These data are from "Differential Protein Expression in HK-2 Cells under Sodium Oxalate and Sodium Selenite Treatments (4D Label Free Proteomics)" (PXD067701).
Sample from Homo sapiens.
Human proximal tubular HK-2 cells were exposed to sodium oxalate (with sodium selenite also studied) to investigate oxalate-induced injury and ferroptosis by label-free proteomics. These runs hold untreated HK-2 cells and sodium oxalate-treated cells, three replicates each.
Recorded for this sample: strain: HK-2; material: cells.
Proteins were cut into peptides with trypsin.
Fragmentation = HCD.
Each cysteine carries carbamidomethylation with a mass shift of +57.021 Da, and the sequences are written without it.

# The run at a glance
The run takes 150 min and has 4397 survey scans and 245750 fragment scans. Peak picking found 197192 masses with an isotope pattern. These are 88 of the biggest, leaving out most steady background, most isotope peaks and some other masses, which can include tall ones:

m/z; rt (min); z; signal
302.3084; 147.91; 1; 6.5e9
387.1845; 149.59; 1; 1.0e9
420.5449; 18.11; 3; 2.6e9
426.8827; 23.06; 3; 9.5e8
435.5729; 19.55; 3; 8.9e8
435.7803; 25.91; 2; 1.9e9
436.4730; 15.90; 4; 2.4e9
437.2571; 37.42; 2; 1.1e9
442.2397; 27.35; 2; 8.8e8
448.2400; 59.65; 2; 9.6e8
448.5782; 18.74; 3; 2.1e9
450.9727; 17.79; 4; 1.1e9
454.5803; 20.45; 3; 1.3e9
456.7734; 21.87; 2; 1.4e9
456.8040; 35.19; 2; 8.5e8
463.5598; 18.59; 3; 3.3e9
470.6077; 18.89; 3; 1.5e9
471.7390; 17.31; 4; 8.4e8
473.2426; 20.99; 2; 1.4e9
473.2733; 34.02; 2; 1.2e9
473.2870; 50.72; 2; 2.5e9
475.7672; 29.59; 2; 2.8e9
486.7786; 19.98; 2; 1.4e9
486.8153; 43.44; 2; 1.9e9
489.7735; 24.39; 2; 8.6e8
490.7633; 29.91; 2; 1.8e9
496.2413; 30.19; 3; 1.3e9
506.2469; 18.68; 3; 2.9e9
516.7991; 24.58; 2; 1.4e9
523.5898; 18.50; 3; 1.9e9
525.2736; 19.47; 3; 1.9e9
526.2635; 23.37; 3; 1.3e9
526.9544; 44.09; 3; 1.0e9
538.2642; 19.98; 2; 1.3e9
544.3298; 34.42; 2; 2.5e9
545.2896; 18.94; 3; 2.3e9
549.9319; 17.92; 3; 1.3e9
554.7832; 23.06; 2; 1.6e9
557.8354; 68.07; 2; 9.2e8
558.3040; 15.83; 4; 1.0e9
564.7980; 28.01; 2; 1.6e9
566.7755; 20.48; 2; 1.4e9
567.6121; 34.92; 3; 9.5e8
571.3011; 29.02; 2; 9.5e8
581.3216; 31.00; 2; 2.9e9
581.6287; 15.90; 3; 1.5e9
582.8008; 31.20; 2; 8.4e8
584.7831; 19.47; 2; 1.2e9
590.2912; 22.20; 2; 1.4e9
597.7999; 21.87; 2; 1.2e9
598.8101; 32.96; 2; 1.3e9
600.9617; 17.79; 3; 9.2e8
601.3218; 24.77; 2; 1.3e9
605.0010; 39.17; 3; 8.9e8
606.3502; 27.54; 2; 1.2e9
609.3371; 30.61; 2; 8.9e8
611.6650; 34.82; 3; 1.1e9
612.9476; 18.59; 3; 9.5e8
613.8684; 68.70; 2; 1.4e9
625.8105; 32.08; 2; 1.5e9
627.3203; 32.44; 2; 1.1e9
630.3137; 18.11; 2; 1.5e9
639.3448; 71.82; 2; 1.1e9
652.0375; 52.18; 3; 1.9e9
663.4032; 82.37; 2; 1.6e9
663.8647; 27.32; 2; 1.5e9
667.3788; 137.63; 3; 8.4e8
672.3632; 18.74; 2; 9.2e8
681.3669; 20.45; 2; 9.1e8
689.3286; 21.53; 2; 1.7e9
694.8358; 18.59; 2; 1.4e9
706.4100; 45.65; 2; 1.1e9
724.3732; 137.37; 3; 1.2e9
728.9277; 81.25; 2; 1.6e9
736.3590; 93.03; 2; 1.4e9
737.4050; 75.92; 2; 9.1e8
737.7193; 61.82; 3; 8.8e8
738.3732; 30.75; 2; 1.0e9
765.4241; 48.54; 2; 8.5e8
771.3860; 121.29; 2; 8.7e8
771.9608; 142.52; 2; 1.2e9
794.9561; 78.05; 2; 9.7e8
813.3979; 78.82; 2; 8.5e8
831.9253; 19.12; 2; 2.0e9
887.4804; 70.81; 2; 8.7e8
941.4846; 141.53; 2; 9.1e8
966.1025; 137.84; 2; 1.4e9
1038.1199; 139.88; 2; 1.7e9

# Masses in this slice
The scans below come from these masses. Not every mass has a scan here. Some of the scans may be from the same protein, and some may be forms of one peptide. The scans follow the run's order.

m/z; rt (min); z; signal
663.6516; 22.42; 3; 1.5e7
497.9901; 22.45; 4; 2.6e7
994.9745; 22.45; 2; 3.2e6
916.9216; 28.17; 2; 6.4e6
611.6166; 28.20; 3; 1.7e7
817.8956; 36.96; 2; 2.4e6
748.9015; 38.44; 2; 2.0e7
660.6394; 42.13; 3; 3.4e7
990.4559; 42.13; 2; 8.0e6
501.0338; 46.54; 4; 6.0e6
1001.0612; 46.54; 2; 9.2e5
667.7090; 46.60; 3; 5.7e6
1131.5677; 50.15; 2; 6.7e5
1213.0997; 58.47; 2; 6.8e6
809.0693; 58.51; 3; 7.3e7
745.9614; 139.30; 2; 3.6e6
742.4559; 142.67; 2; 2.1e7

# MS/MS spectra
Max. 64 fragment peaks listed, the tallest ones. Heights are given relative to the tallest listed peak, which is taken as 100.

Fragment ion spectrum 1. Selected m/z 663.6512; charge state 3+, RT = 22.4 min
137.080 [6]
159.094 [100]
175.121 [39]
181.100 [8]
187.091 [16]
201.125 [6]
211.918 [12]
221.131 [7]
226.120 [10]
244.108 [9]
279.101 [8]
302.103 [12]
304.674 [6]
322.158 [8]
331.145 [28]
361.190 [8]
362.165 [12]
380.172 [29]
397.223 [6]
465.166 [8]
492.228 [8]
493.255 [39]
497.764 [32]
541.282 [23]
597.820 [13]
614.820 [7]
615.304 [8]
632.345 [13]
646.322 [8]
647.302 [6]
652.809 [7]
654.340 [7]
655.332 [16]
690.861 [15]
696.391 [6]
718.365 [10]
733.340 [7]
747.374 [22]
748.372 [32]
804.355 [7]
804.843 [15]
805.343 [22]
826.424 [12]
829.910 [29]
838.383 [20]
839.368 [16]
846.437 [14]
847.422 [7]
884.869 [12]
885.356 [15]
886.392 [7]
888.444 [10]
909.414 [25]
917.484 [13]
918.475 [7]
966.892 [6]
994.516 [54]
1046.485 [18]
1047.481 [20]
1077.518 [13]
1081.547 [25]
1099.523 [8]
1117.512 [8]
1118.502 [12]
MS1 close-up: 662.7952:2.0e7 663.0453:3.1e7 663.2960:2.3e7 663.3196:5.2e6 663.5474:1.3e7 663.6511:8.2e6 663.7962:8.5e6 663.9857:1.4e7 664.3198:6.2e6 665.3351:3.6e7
Fragment matches: 175.121 (y1+ +R), 632.345 (y5+), 826.424 (y7+ +GH), 994.516 (y9+ +PA), 497.764 (y9++), 1081.547 (y10+ +S), 541.282 (y10++), 597.820 (y11++ +L), 655.332 (y12++ +D), 690.861 (y13++ +A), 748.372 (y14++ +D), 829.910 (y15++ +Y), 331.145 (b3+ +SGW), 615.304 (y5-NH3+), 646.322 (y12-H2O++), 226.120 (int(PAG)), 302.103 (int(DAD)), 465.166 (int(YDAD)), 492.228 (int(PAGHE)), 159.094 (immonium W)
Candidate: SGWYDADLSPAGHEEAKR
Confidence: 99%
Other possibilities: n/a
Source protein: Phosphoglycerate mutase 1 (PGAM1, P18669)

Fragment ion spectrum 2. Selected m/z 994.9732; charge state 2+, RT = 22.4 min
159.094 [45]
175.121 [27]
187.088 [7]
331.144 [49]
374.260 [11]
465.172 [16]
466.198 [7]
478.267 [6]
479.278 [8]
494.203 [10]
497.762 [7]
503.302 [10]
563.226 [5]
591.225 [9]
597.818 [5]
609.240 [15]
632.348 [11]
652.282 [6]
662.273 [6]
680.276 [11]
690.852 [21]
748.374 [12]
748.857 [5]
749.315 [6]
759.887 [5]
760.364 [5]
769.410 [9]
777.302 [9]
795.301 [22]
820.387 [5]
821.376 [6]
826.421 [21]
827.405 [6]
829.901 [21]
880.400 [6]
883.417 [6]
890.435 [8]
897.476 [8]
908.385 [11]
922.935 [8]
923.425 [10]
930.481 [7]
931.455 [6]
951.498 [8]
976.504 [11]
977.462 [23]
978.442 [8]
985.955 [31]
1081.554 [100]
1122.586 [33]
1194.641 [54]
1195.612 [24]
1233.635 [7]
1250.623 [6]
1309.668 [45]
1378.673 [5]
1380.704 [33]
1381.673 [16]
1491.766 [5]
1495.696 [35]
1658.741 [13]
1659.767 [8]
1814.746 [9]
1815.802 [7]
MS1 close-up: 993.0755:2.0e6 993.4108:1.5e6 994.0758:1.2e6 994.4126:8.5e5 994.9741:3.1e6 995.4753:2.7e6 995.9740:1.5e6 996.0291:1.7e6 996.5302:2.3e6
Same neutral mass as scan 1, at another charge and at about the same time. Recurring here: scan 1's y5+, y7+, y9++, y10+, y11++, y13++, y14++ and y15++.
Fragment matches: 175.121 (y1+ +R), 374.260 (y3+ +AK), 503.302 (y4+ +E), 632.348 (y5+ +E), 769.410 (y6+ +H), 826.421 (y7+ +G), 897.476 (y8+ +A), 497.762 (y9++ +P), 1081.554 (y10+ +S), 1194.641 (y11+ +L), 597.818 (y11++), 1309.668 (y12+ +D), 1380.704 (y13+ +A), 690.852 (y13++), 1495.696 (y14+ +D), 748.374 (y14++), 829.901 (y15++ +Y), 922.935 (y16++ +W), 331.144 (b3+ +SGW), 494.203 (b4+ +Y), 609.240 (b5+ +D), 680.276 (b6+ +A), 795.301 (b7+ +D), 908.385 (b8+ +L), 976.504 (y9-H2O+), 821.376 (y15-NH3++), 591.225 (b5-H2O+), 662.273 (b6-H2O+), 777.302 (b7-H2O+), 652.282 (a6+), 880.400 (a8+), 985.955 (parent-H2O++), 159.094 (immonium W)
Candidate: SGWYDADLSPAGHEEAKR
Confidence: 99%
Other possibilities: n/a
Source protein: Phosphoglycerate mutase 1 (PGAM1, P18669)

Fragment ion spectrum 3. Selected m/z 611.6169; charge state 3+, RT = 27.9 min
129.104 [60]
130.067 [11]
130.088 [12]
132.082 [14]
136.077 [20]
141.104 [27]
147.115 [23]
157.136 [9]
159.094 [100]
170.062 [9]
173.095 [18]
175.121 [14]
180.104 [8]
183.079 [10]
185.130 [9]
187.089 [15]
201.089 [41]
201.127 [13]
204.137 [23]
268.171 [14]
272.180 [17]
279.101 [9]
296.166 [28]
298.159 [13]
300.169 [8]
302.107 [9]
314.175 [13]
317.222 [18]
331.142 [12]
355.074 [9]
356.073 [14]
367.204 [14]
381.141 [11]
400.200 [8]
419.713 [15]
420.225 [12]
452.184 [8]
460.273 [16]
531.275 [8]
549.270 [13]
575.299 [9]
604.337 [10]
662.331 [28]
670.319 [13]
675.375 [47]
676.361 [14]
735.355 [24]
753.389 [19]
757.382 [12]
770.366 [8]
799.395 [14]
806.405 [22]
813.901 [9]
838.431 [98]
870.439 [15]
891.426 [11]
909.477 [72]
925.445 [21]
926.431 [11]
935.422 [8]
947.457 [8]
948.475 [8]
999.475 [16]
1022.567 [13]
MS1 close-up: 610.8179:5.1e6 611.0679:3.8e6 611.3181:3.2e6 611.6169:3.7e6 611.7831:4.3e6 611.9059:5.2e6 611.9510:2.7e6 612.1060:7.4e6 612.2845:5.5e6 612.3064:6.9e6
Relative to scan 1, the neutral mass is about 156.10 Da lighter. The peaks in common include scan 1's b3+. Moved by the same mass, divided by the ion's charge: scan 1's y7+ to 670.319 (y6+ here), y9++ to 419.713 (y8++ here), y10+ to 925.445 (y9+ here).
Fragment matches: 147.115 (y1+ +K), 670.319 (y6+), 419.713 (y8++ +PA), 925.445 (y9+ +S), 331.142 (b3+ +SGW), 129.104 (y1-H2O+), 130.088 (y1-NH3+), 201.127 (y2-NH3+), 136.077 (immonium Y), 159.094 (immonium W)
Candidate: SGWYDADLSPAGHEEAK
Confidence: 85%
Other possibilities: n/a
Source protein: Phosphoglycerate mutase 1 (PGAM1, P18669)

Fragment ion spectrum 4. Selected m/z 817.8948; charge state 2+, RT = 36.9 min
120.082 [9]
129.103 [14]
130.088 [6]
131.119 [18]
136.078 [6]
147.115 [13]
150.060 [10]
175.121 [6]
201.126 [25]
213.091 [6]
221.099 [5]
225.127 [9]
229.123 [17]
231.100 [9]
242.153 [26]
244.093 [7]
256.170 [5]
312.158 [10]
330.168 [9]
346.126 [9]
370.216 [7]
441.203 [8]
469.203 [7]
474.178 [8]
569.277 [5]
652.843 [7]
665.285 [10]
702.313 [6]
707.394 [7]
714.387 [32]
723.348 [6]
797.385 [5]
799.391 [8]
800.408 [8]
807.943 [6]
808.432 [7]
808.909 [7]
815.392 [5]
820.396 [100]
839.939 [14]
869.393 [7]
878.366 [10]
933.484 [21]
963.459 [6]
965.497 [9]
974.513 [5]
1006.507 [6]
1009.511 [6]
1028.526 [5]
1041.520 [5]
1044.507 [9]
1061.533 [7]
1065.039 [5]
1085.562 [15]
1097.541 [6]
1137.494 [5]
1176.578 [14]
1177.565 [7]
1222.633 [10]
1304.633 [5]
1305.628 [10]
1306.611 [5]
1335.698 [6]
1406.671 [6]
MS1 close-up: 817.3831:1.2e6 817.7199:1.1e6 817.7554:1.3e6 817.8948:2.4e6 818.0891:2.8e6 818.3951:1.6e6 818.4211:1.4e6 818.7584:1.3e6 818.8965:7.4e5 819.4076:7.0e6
Fragment matches: 147.115 (y1+ +K), 723.348 (y6+), 820.396 (y7+ +P), 933.484 (y8+ +L), 1061.533 (y9+ +Q), 1176.578 (y10+ +D), 1305.628 (y11+ +E), 1406.671 (y12+ +T), 229.123 (b2+ +DL), 330.168 (b3+ +T), 702.313 (b6+ +EDQ), 815.392 (b7+ +L), 129.103 (y1-H2O+), 130.088 (y1-NH3+), 1044.507 (y9-NH3+), 312.158 (b3-H2O+), 441.203 (b4-H2O+), 797.385 (b7-H2O+), 201.126 (a2+)
Candidate: DLTEDQLPSCESLK
Confidence: 99%
Other possibilities: n/a
Source protein: Phosphoglycerate mutase 1 (PGAM1, P18669)

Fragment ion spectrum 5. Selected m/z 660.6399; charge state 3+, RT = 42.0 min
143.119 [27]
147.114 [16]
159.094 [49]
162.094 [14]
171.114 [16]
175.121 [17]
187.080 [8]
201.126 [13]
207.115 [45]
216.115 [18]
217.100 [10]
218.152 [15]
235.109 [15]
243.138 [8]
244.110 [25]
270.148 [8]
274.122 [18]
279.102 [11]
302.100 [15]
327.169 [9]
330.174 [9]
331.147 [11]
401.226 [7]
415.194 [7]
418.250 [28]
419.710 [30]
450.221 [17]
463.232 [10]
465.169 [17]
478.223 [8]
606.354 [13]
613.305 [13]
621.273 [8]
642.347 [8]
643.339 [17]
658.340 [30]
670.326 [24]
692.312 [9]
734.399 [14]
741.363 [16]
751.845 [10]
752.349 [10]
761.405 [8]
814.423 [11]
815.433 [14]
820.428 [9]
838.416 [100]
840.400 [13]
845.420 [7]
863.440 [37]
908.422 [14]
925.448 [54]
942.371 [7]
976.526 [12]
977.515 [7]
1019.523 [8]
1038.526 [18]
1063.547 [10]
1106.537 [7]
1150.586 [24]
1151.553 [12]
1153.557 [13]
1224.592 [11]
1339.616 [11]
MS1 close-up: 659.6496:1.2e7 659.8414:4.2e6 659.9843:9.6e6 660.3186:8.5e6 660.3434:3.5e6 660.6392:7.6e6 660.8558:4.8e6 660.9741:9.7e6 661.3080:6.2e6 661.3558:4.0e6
Relative to scan 3, the neutral mass is about 147.07 Da heavier. Recurring here: that scan's y1+, y6+, y8++ and y9+.
Fragment matches: 147.114 (y1+ +K), 218.152 (y2+ +A), 613.305 (y5+ +HEE), 670.326 (y6+ +G), 741.363 (y7+ +A), 838.416 (y8+ +P), 419.710 (y8++), 925.448 (y9+ +S), 463.232 (y9++), 1038.526 (y10+ +L), 1153.557 (y11+ +D), 1224.592 (y12+ +A), 1339.616 (y13+ +D), 751.845 (y14++ +Y), 235.109 (b2+ +FS), 942.371 (b8+), 201.126 (y2-NH3+), 330.174 (y3-NH3+), 908.422 (y9-NH3+), 217.100 (b2-H2O+), 274.122 (b3-H2O+), 207.115 (a2+), 216.115 (int(GW-CO)), 244.110 (int(GW)), 279.102 (int(YD)), 302.100 (int(DAD)), 465.169 (int(YDAD)), 159.094 (immonium W), 752.349 (y14++ 13C)
Candidate: FSGWYDADLSPAGHEEAK
Confidence: 99%
Other possibilities: n/a
Source protein: Phosphoglycerate mutase 1 (PGAM1, P18669)

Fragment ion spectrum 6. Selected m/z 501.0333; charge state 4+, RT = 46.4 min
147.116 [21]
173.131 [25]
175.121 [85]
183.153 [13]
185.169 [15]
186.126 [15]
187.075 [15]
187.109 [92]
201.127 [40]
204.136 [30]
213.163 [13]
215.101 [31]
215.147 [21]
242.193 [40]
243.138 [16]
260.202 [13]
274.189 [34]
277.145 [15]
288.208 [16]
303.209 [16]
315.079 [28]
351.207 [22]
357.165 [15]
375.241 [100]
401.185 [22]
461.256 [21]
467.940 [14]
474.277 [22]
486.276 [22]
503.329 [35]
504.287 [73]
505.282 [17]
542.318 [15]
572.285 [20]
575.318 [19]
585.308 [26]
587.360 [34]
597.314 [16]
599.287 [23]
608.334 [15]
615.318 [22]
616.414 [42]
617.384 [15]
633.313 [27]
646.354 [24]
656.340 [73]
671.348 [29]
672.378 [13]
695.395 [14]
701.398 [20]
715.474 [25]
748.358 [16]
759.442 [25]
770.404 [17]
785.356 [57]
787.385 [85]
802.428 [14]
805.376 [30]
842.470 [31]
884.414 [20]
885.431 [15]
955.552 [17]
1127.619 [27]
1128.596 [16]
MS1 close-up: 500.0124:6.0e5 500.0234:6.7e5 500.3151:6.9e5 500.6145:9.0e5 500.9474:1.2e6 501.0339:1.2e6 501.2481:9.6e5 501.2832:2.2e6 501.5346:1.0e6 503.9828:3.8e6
Fragment matches: 175.121 (y1+ +R), 274.189 (y2+ +V), 375.241 (y3+ +T), 504.287 (y4+ +E), 633.313 (y5+ +E), 748.358 (y6+ +D), 805.376 (y7+ +G), 242.193 (b2+ +LK), 542.318 (b9++), 486.276 (y4-H2O+), 615.318 (y5-H2O+), 357.165 (int(PMQ)), 695.395 (int(PIKPMQ))
Candidate: LKPIKPMQFLGDEETVR
Confidence: 99%
Other possibilities: n/a
Source protein: Phosphoglycerate mutase 1 (PGAM1, P18669)

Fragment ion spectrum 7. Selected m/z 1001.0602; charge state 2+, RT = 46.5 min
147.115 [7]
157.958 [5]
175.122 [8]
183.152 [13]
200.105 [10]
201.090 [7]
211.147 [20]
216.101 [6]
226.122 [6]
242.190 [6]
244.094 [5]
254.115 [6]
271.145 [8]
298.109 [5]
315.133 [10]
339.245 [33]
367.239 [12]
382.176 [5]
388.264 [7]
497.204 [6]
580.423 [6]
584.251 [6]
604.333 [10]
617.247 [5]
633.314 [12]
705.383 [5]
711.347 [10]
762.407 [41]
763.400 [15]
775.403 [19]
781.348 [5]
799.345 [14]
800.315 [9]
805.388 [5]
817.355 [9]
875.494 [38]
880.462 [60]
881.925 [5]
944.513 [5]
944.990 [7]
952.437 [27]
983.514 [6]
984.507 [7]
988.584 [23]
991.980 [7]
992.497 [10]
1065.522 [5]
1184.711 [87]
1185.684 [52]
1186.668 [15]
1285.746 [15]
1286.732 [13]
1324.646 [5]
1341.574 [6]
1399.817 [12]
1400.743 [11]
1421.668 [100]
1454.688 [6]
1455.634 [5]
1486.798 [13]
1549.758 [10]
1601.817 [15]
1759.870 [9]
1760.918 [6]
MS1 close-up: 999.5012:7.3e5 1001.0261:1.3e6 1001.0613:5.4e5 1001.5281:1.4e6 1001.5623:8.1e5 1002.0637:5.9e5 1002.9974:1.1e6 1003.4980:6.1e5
Same neutral mass as scan 6, at another charge and at about the same time. Shared peaks include scan 6's b2+, y1+, y5+ and y7+.
Fragment matches: 175.122 (y1+ +R), 633.314 (y5+), 805.388 (y7+ +GD), 1065.522 (y9+ +FL), 1324.646 (y11+ +MQ), 1421.668 (y12+ +P), 711.347 (y12++), 1549.758 (y13+ +K), 775.403 (y13++), 880.462 (y15++ +PI), 944.513 (y16++ +K), 242.190 (b2+ +LK), 339.245 (b3+ +P), 580.423 (b5+ +IK)
Candidate: LKPIKPMQFLGDEETVR
Confidence: 98%
Other possibilities: n/a
Source protein: Phosphoglycerate mutase 1 (PGAM1, P18669)

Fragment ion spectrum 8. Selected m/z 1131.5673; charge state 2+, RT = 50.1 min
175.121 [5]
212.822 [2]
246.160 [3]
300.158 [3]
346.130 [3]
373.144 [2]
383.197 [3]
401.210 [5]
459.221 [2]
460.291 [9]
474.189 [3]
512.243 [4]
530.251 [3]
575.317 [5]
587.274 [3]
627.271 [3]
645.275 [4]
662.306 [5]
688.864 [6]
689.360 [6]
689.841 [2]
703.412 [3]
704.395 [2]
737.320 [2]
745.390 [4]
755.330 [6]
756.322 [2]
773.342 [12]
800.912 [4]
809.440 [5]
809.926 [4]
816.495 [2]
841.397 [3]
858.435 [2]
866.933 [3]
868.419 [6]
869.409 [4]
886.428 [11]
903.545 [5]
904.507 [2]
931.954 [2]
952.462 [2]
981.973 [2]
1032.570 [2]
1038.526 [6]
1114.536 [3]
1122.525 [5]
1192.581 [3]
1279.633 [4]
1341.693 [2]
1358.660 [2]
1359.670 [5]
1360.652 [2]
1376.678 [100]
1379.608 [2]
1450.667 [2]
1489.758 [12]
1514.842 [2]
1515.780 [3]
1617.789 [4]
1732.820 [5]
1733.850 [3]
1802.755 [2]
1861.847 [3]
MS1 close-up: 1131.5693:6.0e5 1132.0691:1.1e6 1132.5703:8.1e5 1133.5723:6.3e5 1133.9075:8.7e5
Fragment matches: 175.121 (y1+ +R), 246.160 (y2+ +A), 460.291 (y4+ +TI), 575.317 (y5+ +D), 703.412 (y6+ +K), 816.495 (y7+ +L), 1032.570 (y9+ +ES), 1192.581 (y10+ +C), 1279.633 (y11+ +S), 1376.678 (y12+ +P), 1489.758 (y13+ +L), 745.390 (y13++), 1732.820 (y15+ +DQ), 866.933 (y15++), 981.973 (y17++ +TE), 1038.526 (y18++ +L), 300.158 (b3+ +ADL), 401.210 (b4+ +T), 530.251 (b5+ +E), 645.275 (b6+ +D), 773.342 (b7+ +Q), 886.428 (b8+ +L), 1358.660 (y12-H2O+), 1359.670 (y12-NH3+), 800.912 (y14-NH3++), 383.197 (b4-H2O+), 512.243 (b5-H2O+), 627.271 (b6-H2O+), 755.330 (b7-H2O+), 868.419 (b8-H2O+), 1122.525 (parent-H2O++)
Candidate: ADLTEDQLPSCESLKDTIAR
Confidence: 99%
Other possibilities: n/a
Source protein: Phosphoglycerate mutase 1 (PGAM1, P18669)

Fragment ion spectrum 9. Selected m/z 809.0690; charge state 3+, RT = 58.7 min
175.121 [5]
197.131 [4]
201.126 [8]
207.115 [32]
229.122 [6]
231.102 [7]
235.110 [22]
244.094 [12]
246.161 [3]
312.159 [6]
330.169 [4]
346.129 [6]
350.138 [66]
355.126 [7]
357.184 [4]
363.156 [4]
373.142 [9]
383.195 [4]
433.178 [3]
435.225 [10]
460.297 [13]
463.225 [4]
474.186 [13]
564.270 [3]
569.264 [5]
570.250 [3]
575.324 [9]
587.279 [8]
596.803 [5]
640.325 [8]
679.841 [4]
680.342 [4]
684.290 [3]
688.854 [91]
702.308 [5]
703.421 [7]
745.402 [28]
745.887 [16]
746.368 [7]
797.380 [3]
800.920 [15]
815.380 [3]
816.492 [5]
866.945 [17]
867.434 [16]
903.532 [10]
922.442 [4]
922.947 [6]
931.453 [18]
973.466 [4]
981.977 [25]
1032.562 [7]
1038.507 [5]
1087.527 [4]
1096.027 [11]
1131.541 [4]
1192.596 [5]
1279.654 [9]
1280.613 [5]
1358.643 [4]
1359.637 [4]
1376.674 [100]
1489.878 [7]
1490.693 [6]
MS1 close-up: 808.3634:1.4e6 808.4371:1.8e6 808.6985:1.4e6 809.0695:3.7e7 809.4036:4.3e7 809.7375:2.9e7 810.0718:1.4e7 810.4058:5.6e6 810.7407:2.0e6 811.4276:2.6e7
Relative to scan 8, this peptide measures about 163.07 Da heavier. Shared peaks include that scan's y9+, y10+, y11+, y12+, y13++, y15++, y17++ and y18++. Shifted by that mass: that scan's b3+ to 463.225 (b4+ here), b4+ to 564.270 (b5+ here).
Fragment matches: 175.121 (y1+ +R), 246.161 (y2+ +A), 460.297 (y4+ +TI), 575.324 (y5+ +D), 703.421 (y6+ +K), 816.492 (y7+ +L), 903.532 (y8+ +S), 1032.562 (y9+ +E), 1192.596 (y10+ +C), 596.803 (y10++), 1279.654 (y11+ +S), 640.325 (y11++), 1376.674 (y12+ +P), 688.854 (y12++), 745.402 (y13++ +L), 866.945 (y15++ +DQ), 931.453 (y16++ +E), 981.977 (y17++ +T), 1038.507 (y18++ +L), 1096.027 (y19++ +D), 1131.541 (y20++ +A), 235.110 (b2+ +YA), 350.138 (b3+ +D), 463.225 (b4+ +L), 564.270 (b5+ +T), 1359.637 (y12-NH3+), 679.841 (y12-H2O++), 680.342 (y12-NH3++), 800.920 (y14-NH3++), 922.442 (y16-H2O++), 922.947 (y16-NH3++), 973.466 (y17-NH3++), 1087.527 (y19-NH3++), 207.115 (a2+), 435.225 (a4+), 201.126 (int(SL)), 229.122 (int(DL)), 244.094 (int(DQ)), 312.159 (int(DLT-H2O)), 330.169 (int(DLT)), 346.129 (int(TED)), 355.126 (int(EDQ-H2O)), 373.142 (int(EDQ)), 474.186 (int(TEDQ))
Candidate: YADLTEDQLPSCESLKDTIAR
Confidence: 99%
Other possibilities: n/a
Source protein: Phosphoglycerate mutase 1 (PGAM1, P18669)

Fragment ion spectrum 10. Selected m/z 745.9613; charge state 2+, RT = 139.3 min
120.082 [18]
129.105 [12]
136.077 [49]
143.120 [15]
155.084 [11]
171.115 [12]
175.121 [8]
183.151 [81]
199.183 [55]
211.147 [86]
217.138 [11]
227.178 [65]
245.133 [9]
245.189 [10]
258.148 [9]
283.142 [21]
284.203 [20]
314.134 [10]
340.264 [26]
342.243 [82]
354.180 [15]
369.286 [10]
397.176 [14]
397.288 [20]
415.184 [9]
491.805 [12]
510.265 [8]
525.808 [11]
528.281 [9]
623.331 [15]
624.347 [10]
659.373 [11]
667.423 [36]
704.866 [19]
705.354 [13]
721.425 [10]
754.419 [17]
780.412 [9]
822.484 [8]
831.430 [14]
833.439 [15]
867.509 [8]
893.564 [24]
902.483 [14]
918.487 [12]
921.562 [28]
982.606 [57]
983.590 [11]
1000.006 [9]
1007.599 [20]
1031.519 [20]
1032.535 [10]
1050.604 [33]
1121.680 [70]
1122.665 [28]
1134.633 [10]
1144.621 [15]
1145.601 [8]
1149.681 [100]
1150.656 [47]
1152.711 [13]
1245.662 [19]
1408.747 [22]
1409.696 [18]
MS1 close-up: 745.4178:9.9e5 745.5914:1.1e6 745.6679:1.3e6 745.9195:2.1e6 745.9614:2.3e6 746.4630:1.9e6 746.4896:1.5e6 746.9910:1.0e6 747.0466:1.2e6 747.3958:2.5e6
Fragment matches: 245.189 (y2+ +IL), 342.243 (y3+ +P), 1050.604 (b10+), 525.808 (b10++), 1149.681 (b11+ +V), 227.178 (y2-H2O+), 1121.680 (a11+)
Candidate: IDLRPVLGEGVPIL
Confidence: 40%
Other possibilities: n/a
Source protein: Cullin-associated NEDD8-dissociated protein 1 (CAND1, Q86VP6), if the peptide is right

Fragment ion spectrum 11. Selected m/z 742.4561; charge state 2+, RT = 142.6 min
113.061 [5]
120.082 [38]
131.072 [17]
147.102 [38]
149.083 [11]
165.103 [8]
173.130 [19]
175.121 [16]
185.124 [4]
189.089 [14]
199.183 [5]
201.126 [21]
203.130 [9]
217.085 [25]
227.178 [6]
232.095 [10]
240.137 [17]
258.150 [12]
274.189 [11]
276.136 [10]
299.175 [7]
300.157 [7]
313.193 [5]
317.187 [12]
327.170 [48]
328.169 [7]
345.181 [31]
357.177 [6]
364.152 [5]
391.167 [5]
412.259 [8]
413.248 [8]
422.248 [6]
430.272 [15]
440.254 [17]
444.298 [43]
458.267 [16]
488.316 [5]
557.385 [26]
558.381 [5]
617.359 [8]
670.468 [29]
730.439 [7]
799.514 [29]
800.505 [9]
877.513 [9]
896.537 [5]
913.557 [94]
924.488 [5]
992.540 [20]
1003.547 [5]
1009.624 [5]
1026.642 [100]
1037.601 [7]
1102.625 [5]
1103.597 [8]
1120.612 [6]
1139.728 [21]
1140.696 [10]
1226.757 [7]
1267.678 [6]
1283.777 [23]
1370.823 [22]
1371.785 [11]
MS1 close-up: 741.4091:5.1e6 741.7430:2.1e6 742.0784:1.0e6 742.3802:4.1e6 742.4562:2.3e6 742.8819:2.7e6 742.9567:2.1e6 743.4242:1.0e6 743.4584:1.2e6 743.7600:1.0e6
Fragment matches: 175.121 (y1+ +R), 274.189 (y2+ +V), 444.298 (y4+ +GL), 557.385 (y5+ +I), 670.468 (y6+ +L), 799.514 (y7+ +E), 913.557 (y8+ +N), 1026.642 (y9+ +L), 1139.728 (y10+ +I), 1226.757 (y11+ +S), 1283.777 (y12+ +G), 1370.823 (y13+ +S), 201.126 (b2+ +IS), 258.150 (b3+ +G), 345.181 (b4+ +S), 458.267 (b5+ +I), 896.537 (y8-NH3+), 1009.624 (y9-NH3+), 240.137 (b3-H2O+), 327.170 (b4-H2O+), 440.254 (b5-H2O+), 173.130 (a2+), 317.187 (a4+), 430.272 (a5+), 199.183 (int(IL-CO)), 227.178 (int(IL)), 232.095 (int(SGS))
Candidate: ISGSILNELIGLVR
Confidence: 99%
Other possibilities: n/a
Source protein: Cullin-associated NEDD8-dissociated protein 1 (CAND1, Q86VP6)

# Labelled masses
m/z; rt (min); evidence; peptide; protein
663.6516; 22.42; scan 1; SGWYDADLSPAGHEEAKR; PGAM1
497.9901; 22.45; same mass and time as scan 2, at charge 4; SGWYDADLSPAGHEEAKR; PGAM1
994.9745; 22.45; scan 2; SGWYDADLSPAGHEEAKR; PGAM1
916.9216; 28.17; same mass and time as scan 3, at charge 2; SGWYDADLSPAGHEEAK; PGAM1
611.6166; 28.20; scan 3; SGWYDADLSPAGHEEAK; PGAM1
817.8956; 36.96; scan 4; DLTEDQLPSCESLK; PGAM1
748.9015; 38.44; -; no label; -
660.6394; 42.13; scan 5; FSGWYDADLSPAGHEEAK; PGAM1
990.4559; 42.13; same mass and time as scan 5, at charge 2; FSGWYDADLSPAGHEEAK; PGAM1
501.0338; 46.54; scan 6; LKPIKPMQFLGDEETVR; PGAM1
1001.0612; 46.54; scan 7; LKPIKPMQFLGDEETVR; PGAM1
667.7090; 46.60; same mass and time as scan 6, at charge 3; LKPIKPMQFLGDEETVR; PGAM1
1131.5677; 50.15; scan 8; ADLTEDQLPSCESLKDTIAR; PGAM1
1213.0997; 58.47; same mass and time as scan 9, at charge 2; YADLTEDQLPSCESLKDTIAR; PGAM1
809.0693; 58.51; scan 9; YADLTEDQLPSCESLKDTIAR; PGAM1
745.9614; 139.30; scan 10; IDLRPVLGEGVPIL (only a guess); CAND1, if the peptide is right
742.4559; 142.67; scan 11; ISGSILNELIGLVR; CAND1

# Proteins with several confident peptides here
- Scans 1, 2, 3, 4, 5, 6, 7, 8 and 9: 7 peptides of Phosphoglycerate mutase 1 (PGAM1, P18669). These scans cover residues 22-40, 142-162 and 224-240 of its 254 residues.